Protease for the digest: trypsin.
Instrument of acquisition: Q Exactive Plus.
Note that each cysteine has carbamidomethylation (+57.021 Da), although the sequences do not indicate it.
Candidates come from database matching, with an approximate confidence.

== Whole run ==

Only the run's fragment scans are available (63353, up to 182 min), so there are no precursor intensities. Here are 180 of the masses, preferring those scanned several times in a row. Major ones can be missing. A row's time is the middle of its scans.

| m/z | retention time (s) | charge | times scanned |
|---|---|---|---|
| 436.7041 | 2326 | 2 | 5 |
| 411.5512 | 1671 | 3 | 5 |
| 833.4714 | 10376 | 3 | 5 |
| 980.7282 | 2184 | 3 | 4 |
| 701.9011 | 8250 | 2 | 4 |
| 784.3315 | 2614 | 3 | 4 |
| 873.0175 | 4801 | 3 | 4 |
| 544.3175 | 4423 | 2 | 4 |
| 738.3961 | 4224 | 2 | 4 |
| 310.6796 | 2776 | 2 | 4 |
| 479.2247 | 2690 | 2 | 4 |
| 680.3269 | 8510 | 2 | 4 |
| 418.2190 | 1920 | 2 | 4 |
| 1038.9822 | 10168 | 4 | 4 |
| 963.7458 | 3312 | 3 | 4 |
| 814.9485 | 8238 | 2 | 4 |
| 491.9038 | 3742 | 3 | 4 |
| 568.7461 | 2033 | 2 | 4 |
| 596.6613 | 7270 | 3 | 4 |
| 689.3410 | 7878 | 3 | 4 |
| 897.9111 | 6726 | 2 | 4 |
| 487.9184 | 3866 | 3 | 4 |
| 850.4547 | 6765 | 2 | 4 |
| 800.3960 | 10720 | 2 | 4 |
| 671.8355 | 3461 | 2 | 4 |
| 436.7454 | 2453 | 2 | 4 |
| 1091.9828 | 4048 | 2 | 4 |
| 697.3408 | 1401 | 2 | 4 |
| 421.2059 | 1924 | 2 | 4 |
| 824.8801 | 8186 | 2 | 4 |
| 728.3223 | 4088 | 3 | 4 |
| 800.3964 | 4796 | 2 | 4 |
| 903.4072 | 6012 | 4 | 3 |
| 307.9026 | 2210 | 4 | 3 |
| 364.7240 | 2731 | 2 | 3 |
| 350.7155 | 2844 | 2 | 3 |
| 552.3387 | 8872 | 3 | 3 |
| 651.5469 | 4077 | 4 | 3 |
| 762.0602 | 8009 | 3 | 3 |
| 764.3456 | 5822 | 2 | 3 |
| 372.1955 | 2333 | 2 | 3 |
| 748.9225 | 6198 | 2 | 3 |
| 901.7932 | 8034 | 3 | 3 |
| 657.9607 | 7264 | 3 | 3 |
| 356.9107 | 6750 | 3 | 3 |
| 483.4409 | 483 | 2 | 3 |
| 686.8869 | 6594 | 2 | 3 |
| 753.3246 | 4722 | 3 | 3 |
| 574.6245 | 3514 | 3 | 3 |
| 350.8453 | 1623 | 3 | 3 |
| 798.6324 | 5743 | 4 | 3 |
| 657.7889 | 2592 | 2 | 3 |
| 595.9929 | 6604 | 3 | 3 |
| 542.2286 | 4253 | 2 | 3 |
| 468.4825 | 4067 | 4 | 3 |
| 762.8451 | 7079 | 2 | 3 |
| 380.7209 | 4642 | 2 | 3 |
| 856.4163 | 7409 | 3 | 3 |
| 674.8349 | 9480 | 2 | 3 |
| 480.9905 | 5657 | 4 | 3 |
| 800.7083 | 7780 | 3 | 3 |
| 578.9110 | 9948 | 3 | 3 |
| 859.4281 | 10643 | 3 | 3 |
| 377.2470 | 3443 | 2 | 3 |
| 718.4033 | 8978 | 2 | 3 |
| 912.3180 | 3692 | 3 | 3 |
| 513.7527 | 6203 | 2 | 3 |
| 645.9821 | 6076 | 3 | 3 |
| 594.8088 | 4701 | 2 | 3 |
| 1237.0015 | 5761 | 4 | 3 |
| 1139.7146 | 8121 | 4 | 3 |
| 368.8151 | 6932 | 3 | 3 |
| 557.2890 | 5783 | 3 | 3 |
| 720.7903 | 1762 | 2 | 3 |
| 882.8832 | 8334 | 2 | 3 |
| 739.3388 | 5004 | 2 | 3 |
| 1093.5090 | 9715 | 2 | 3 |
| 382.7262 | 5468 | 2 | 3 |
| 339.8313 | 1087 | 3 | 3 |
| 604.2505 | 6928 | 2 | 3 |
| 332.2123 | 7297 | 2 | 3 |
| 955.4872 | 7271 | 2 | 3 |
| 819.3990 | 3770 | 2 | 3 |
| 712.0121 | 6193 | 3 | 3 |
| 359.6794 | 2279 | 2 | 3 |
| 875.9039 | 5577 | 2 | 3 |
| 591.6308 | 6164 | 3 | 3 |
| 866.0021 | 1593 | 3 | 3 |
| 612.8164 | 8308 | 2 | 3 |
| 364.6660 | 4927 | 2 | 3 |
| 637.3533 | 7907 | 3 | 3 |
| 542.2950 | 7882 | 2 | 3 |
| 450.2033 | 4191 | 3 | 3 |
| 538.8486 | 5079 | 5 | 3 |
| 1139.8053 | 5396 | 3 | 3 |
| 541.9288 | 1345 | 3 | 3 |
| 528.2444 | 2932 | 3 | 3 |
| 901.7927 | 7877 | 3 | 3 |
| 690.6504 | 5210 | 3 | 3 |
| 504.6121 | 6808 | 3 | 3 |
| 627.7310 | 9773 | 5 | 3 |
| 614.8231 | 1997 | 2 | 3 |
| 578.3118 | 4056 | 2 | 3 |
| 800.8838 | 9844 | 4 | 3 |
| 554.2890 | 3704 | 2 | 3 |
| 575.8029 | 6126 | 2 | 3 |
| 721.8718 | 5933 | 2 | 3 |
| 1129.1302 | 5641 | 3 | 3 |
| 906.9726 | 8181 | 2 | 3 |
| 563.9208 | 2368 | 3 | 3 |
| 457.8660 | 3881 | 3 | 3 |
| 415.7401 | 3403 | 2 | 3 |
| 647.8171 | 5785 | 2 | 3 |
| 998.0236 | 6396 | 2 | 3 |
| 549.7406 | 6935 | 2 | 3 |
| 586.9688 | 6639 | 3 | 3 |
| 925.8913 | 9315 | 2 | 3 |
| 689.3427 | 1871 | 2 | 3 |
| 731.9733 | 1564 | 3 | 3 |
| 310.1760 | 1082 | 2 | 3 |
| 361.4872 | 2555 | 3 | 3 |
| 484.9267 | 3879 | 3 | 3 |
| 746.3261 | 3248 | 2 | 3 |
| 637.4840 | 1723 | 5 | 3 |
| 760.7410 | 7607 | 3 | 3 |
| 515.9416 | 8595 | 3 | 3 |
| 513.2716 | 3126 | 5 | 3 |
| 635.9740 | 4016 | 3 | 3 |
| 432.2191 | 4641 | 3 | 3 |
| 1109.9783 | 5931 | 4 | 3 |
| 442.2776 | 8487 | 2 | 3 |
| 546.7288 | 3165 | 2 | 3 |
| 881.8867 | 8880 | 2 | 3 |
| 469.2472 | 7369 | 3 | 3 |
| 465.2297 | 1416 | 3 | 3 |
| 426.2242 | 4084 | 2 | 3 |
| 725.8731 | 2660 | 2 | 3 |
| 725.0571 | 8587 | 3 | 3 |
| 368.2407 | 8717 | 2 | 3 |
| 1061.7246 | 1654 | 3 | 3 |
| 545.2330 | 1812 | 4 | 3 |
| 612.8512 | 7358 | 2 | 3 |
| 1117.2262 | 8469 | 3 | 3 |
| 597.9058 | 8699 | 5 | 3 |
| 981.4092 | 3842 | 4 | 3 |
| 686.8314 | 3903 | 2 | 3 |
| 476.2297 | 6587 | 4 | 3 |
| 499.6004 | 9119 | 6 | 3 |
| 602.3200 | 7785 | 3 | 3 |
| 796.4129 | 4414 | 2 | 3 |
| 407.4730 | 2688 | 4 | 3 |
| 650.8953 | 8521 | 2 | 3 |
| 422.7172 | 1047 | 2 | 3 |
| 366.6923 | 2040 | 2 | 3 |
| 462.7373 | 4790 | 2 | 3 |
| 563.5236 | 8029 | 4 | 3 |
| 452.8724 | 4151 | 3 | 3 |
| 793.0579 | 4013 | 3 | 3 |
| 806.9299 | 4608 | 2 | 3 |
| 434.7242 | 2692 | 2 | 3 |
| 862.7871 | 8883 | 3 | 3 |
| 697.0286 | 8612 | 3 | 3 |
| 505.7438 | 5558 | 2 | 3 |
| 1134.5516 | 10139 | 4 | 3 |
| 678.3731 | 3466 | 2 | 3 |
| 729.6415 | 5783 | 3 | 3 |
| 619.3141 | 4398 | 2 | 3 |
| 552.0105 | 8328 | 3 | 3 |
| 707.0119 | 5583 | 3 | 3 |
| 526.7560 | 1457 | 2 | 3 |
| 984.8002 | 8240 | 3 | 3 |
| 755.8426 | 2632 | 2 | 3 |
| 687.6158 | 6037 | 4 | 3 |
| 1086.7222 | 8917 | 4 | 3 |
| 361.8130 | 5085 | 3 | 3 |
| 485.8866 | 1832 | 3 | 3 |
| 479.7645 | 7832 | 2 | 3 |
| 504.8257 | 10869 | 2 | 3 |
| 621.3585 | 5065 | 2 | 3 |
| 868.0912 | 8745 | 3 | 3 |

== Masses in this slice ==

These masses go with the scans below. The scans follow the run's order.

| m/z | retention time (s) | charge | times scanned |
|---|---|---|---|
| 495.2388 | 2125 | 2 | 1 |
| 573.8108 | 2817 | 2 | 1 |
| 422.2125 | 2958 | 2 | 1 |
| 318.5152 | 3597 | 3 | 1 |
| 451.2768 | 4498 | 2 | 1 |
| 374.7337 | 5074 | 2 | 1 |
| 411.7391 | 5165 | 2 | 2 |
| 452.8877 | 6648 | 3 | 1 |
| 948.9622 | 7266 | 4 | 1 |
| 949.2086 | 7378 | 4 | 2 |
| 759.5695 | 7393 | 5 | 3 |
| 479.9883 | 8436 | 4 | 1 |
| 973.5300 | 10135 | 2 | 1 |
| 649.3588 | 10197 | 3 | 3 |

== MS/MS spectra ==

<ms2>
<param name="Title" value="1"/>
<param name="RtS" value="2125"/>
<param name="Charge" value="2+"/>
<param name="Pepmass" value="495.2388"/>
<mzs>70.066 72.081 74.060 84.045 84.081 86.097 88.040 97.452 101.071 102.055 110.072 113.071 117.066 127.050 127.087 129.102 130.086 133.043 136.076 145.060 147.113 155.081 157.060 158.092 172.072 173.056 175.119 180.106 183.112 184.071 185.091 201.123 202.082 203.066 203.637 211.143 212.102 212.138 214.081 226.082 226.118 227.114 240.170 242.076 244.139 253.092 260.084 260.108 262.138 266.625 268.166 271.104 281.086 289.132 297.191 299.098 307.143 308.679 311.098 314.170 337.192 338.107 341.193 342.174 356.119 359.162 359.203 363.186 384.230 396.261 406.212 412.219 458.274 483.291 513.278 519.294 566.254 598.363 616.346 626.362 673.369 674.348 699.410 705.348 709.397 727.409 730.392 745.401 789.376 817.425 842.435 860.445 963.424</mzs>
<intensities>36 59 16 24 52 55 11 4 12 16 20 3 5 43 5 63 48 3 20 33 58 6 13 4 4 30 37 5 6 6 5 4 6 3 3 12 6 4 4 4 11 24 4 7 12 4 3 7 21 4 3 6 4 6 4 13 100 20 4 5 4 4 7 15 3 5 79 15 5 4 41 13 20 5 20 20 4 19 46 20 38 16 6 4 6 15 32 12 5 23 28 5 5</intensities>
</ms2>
Sequences that fit:
  GDSGGPLVCK | 0.99
Matched peaks: 70.066 (imm(P)), 72.081 (imm(V)), 84.081 (imm(K-NH3)), 86.097 (imm(L/I)), 88.040 (imm(D)), 127.087 (int. GP-CO), 129.102 (y1-H2O), 130.086 (y1-NH3), 133.043 (imm(C(cam))), 145.060 (a2), 147.113 (y1), 155.081 (int. GP), 173.056 (b2), 184.071 (int. SGG-H2O), 202.082 (int. SGG), 203.066 (int. DS), 211.143 (int. PL), 212.102 (int. GGP), 242.076 (b3-H2O), 260.084 (b3), 260.108 (int. VC), 268.166 (int. GPL), 289.132 (y2-H2O), 299.098 (b4-H2O), 307.143 (y2), 308.679 (y5^2+), 337.192 (y6^2+), 356.119 (b5-H2O), 406.212 (y3), 519.294 (y4), 566.254 (b7-H2O), 616.346 (y5), 673.369 (y6), 730.392 (y7), 817.425 (y8)

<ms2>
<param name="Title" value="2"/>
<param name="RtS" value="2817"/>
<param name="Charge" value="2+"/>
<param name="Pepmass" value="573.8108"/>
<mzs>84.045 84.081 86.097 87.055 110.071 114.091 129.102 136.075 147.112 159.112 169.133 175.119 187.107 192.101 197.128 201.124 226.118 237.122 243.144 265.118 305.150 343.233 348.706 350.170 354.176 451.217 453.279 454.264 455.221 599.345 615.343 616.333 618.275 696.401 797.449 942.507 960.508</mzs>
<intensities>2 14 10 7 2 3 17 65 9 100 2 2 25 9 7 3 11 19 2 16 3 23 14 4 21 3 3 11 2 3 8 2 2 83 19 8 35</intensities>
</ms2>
Sequences that fit:
  SVYTPQQPVK | 0.99
Matched peaks: 84.045 (imm(Q-NH3)), 84.081 (imm(K-NH3)), 129.102 (y1-H2O), 136.075 (imm(Y)), 147.112 (y1), 159.112 (a2), 169.133 (int. PV-CO), 187.107 (b2), 197.128 (int. PV), 226.118 (int. PQ), 237.122 (int. YT-CO), 265.118 (int. YT), 343.233 (y3), 348.706 (y6^2+), 350.170 (b3), 354.176 (int. PQQ), 451.217 (b4), 453.279 (y4-H2O), 454.264 (y4-NH3), 455.221 (int. TPQQ), 599.345 (y5), 696.401 (y6), 797.449 (y7), 942.507 (y8-H2O), 960.508 (y8)

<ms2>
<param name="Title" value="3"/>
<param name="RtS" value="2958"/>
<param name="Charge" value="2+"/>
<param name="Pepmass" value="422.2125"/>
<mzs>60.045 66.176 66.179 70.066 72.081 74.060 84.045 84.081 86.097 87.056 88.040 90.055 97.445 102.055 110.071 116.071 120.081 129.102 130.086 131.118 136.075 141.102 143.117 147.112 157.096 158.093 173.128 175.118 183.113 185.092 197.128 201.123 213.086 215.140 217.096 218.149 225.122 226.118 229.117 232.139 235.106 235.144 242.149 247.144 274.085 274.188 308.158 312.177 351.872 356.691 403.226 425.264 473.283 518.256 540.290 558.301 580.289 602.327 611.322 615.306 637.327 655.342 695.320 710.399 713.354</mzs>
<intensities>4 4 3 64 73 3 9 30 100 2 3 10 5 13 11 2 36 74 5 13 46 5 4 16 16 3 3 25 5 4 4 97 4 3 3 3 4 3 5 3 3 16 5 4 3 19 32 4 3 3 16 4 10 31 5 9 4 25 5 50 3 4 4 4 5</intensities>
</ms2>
Sequences that fit:
  DLPDEVR | 0.70
Matched peaks: 70.066 (imm(P)), 72.081 (imm(V)), 84.045 (imm(E-H2O)), 86.097 (imm(L/I)), 88.040 (a1), 102.055 (imm(E)), 158.093 (y1-NH3), 175.118 (y1), 185.092 (int. PD-CO), 201.123 (a2), 213.086 (int. PD), 229.117 (b2), 274.188 (y2), 308.158 (y5^2+), 403.226 (y3), 518.256 (y4), 615.306 (y5)

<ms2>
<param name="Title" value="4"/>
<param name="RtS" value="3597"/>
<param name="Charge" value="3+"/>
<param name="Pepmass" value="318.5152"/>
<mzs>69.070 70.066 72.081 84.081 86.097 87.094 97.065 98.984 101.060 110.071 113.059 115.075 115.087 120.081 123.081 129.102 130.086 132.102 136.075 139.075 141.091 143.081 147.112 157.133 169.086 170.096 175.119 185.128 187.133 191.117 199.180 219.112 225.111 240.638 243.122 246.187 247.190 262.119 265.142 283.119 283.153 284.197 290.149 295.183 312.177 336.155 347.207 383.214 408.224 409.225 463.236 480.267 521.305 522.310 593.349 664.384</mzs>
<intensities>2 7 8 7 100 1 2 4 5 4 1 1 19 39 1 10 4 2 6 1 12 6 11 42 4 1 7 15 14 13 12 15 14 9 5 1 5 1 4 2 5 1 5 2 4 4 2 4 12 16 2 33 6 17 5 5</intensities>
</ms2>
Sequences that fit:
  AAFALPAHR | 0.99
Matched peaks: 70.066 (imm(P)), 86.097 (imm(L/I)), 110.071 (imm(H)), 115.087 (a2), 120.081 (imm(F)), 143.081 (b2), 157.133 (int. AL-CO), 175.119 (y1), 185.128 (int. AL), 191.117 (int. AF-CO), 219.112 (int. AF), 240.638 (y4^2+), 290.149 (b3), 312.177 (y2), 383.214 (y3), 463.236 (y4-NH3), 480.267 (y4), 593.349 (y5), 664.384 (y6)

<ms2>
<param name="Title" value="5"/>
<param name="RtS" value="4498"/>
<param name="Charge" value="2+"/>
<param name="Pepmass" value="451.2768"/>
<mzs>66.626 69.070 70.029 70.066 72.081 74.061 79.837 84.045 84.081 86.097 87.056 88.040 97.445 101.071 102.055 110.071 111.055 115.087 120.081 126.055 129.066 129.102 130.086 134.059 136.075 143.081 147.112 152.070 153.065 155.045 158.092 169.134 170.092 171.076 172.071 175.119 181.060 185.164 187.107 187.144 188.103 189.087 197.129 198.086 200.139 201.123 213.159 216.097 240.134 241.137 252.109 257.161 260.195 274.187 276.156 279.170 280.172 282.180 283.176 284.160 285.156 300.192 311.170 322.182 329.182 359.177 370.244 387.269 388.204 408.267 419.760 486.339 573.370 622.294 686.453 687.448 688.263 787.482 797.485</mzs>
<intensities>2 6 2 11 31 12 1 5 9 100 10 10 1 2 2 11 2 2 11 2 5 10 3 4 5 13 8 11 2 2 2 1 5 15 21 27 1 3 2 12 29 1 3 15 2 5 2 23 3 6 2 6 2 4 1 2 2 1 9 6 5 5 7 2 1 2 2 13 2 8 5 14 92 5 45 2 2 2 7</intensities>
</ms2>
Sequences that fit:
  NTISVLVR | 0.99
Matched peaks: 72.081 (imm(V)), 74.061 (imm(T)), 86.097 (imm(L/I)), 87.056 (a1), 158.092 (y1-NH3), 175.119 (y1), 185.164 (int. VL-CO), 187.107 (int. SV), 188.103 (a2), 198.086 (b2-H2O), 201.123 (int. IS), 213.159 (int. VL), 216.097 (b2), 257.161 (y2-NH3), 274.187 (y2), 282.180 (int. ISV-H2O), 300.192 (int. ISV), 311.170 (b3-H2O), 329.182 (b3), 370.244 (y3-NH3), 387.269 (y3), 486.339 (y4), 573.370 (y5), 686.453 (y6)

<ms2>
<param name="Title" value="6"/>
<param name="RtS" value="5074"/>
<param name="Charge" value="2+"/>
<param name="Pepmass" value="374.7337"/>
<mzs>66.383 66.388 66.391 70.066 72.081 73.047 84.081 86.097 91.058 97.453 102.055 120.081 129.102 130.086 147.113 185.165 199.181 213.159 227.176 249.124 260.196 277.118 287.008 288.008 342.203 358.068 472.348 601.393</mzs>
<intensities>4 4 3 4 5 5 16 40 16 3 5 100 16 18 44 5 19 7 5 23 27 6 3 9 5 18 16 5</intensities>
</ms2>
Sequences that fit: unassigned

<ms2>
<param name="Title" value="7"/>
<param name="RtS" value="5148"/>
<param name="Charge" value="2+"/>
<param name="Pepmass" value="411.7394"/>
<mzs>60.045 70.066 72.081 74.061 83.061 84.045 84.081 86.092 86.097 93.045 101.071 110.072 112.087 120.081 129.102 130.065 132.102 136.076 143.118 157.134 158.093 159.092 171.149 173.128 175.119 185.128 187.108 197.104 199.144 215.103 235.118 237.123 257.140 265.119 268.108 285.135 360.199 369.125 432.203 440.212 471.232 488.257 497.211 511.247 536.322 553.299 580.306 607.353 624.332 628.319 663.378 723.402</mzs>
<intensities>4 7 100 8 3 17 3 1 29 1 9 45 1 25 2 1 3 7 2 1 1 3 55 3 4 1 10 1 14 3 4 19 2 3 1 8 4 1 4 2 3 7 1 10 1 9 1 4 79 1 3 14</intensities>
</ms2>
Sequences that fit:
  VVNSYLK | 0.50
Matched peaks: 60.045 (imm(S)), 72.081 (imm(V)), 84.081 (imm(K-NH3)), 86.097 (imm(L/I)), 129.102 (y1-H2O), 136.076 (imm(Y)), 171.149 (a2), 199.144 (b2), 624.332 (y5), 723.402 (y6)

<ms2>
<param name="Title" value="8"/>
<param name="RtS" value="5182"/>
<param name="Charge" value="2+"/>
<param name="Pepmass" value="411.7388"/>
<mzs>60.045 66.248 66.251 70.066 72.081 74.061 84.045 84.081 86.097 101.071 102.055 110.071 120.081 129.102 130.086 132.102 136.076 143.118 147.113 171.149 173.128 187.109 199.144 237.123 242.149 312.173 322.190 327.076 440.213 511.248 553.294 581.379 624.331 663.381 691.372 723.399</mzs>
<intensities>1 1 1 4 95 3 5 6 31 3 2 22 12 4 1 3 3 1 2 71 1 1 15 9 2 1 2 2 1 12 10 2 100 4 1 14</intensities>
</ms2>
Sequences that fit:
  VVNSYLK | 0.75
Matched peaks: 60.045 (imm(S)), 72.081 (imm(V)), 84.081 (imm(K-NH3)), 86.097 (imm(L/I)), 129.102 (y1-H2O), 130.086 (y1-NH3), 136.076 (imm(Y)), 147.113 (y1), 171.149 (a2), 199.144 (b2), 624.331 (y5), 723.399 (y6)

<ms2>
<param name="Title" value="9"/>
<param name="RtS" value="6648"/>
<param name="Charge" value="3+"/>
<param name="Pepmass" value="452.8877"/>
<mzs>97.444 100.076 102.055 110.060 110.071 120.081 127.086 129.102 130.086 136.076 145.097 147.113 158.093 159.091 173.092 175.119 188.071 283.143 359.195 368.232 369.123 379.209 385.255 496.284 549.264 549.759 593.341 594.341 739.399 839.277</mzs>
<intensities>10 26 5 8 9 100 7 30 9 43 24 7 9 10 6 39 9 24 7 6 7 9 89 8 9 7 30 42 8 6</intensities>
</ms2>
Sequences that fit: no confident match

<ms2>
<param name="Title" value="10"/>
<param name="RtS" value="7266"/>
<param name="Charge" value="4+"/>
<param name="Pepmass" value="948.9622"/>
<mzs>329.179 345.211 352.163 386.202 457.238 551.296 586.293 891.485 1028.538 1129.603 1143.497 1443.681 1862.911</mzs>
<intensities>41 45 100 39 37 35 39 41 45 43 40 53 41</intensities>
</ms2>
Sequences that fit:
  TVQGAFFGVPVYKDHENCISGEDITHNGIVYTPK | 0.60
Matched peaks: 329.179 (b3), 345.211 (y3), 352.163 (int. FFG), 386.202 (b4), 457.238 (b5), 586.293 (b6-H2O), 891.485 (y8), 1028.538 (y9), 1129.603 (y10), 1443.681 (y25^2+)

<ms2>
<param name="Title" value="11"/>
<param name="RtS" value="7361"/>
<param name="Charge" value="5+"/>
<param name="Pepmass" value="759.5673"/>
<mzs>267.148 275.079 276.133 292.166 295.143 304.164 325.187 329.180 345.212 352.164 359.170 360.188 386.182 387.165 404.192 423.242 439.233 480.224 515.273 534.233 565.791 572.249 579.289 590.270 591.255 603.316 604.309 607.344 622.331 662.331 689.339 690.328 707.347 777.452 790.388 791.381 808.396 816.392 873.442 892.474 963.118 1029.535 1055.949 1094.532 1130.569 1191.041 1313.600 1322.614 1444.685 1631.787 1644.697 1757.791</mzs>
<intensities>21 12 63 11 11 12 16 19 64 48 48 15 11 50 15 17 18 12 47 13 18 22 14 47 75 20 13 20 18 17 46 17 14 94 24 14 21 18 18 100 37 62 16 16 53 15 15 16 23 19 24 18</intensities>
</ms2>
Sequences that fit:
  TVQGAFFGVPVYKDHENCISGEDITHN[Deamidated]GIVYTPK | 0.90
Matched peaks: 267.148 (int. FF-CO), 275.079 (int. NC), 276.133 (int. GAF), 292.166 (int. YK), 295.143 (int. FF), 304.164 (int. FGV), 329.180 (b3), 345.212 (y3), 352.164 (int. FFG), 360.188 (int. PVY), 404.192 (int. QGAF), 439.233 (b5-H2O), 515.273 (y9^2+), 565.791 (y10^2+), 604.309 (b6), 607.344 (y5), 622.331 (y11^2+), 777.452 (y7), 790.388 (b8-H2O), 791.381 (b8-NH3), 808.396 (b8), 816.392 (y15^2+), 892.474 (y8), 963.118 (y25^3+), 1029.535 (y9), 1130.569 (y10), 1631.787 (y15)

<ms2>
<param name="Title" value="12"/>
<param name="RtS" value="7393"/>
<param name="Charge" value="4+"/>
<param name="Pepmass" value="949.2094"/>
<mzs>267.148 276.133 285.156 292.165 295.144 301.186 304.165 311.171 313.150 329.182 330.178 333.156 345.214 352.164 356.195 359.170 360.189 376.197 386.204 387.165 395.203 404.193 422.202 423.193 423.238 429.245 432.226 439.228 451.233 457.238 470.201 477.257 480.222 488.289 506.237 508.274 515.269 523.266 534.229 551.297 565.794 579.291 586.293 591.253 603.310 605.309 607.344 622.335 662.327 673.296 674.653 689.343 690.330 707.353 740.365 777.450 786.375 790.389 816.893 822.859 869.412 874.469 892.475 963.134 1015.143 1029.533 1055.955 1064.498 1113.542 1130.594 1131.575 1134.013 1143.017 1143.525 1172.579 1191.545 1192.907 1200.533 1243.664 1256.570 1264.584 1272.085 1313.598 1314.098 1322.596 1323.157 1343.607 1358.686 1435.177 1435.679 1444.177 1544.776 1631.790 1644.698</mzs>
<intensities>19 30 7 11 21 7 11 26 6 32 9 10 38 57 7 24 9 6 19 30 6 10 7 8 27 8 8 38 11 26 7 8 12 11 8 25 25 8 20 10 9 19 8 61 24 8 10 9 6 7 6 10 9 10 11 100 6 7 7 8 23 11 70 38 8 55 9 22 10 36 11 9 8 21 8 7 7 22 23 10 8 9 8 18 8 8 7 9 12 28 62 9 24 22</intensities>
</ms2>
Same neutral mass as scan 11, at another charge. The peaks in common include scan 11's y8, y9, y9^2+, y10, y10^2+, y11^2+, y15 and y25^3+.
Sequences that fit:
  TVQGAFFGVPVYKDHENCISGEDITHN[Deamidated]GIVYTPK | 0.99
Matched peaks: 267.148 (int. FF-CO), 276.133 (int. GAF), 285.156 (int. VQG), 292.165 (int. YK), 295.144 (int. FF), 301.186 (a3), 304.165 (int. FGV), 311.171 (b3-H2O), 329.182 (b3), 345.214 (y3), 352.164 (int. FFG), 356.195 (int. VQGA), 360.189 (int. PVY), 386.204 (b4), 404.193 (int. QGAF), 429.245 (a5), 439.228 (b5-H2O), 451.233 (int. FFGV), 457.238 (b5), 508.274 (y4), 515.269 (y9^2+), 565.794 (y10^2+), 586.293 (b6-H2O), 603.310 (int. PVYKD), 607.344 (y5), 622.335 (y11^2+), 740.365 (int. PVYKDH), 777.450 (y7), 790.389 (b8-H2O), 874.469 (y8-H2O), 892.475 (y8), 963.134 (y25^3+), 1015.143 (y27^3+), 1029.533 (y9), 1113.542 (y10-NH3), 1130.594 (y10), 1134.013 (y20-H2O^2+), 1143.017 (y20^2+), 1191.545 (y21-H2O^2+), 1200.533 (y21^2+), 1243.664 (y11), 1264.584 (y22^2+), 1358.686 (y12), 1435.177 (y25-H2O^2+), 1435.679 (y25-NH3^2+), 1444.177 (y25^2+), 1544.776 (y14), 1631.790 (y15)

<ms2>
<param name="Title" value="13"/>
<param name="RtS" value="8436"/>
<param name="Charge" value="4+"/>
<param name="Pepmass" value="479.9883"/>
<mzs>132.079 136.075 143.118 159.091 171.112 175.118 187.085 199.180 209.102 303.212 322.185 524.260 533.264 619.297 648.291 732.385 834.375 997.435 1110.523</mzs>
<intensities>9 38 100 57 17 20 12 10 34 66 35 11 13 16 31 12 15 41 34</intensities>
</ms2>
Sequences that fit:
  GLEWLAHIYWDDDKR | 0.99
Matched peaks: 136.075 (imm(Y)), 143.118 (a2), 159.091 (imm(W)), 171.112 (b2), 175.118 (y1), 209.102 (int. AH), 303.212 (y2), 322.185 (int. LAH), 533.264 (y4), 648.291 (y5), 834.375 (y6), 997.435 (y7), 1110.523 (y8)

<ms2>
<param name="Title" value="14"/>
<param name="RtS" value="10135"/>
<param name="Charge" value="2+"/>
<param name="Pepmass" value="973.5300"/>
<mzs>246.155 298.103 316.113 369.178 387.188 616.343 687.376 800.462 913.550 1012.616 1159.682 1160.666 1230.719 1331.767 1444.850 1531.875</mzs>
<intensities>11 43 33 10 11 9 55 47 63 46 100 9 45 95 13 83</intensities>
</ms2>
Sequences that fit:
  EADVSLTAFVLIALQEAR | 0.99
Matched peaks: 246.155 (y2), 298.103 (b3-H2O), 316.113 (b3), 616.343 (y5), 687.376 (y6), 800.462 (y7), 913.550 (y8), 1012.616 (y9), 1159.682 (y10), 1230.719 (y11), 1331.767 (y12), 1444.850 (y13), 1531.875 (y14)

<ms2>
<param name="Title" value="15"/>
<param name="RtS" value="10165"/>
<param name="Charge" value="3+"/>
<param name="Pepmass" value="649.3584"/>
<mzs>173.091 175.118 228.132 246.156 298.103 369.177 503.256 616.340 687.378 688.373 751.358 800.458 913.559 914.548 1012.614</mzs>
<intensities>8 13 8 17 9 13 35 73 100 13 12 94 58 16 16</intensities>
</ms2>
Same neutral mass as scan 14, in a different charge state. The peaks in common include scan 14's y2, y5, y6, y7 and y9.
Sequences that fit:
  EADVSLTAFVLIALQEAR | 0.90
Matched peaks: 173.091 (a2), 175.118 (y1), 246.156 (y2), 298.103 (b3-H2O), 503.256 (y4), 616.340 (y5), 687.378 (y6), 800.458 (y7), 1012.614 (y9)

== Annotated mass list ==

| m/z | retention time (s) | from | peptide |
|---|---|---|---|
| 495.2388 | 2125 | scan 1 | GDSGGPLVCK |
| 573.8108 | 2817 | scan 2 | SVYTPQQPVK |
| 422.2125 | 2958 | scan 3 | DLPDEVR (uncertain) |
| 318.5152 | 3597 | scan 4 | AAFALPAHR |
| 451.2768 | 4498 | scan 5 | NTISVLVR |
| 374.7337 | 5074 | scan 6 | not assigned |
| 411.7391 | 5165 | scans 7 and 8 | VVNSYLK (uncertain) |
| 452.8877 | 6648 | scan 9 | not assigned |
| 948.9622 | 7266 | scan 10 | TVQGAFFGVPVYKDHENCISGEDITHNGIVYTPK (uncertain) |
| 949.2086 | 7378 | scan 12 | TVQGAFFGVPVYKDHENCISGEDITHN[Deamidated]GIVYTPK |
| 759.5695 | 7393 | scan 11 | TVQGAFFGVPVYKDHENCISGEDITHN[Deamidated]GIVYTPK |
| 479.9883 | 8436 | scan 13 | GLEWLAHIYWDDDKR |
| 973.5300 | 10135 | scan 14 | EADVSLTAFVLIALQEAR |
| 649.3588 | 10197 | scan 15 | EADVSLTAFVLIALQEAR |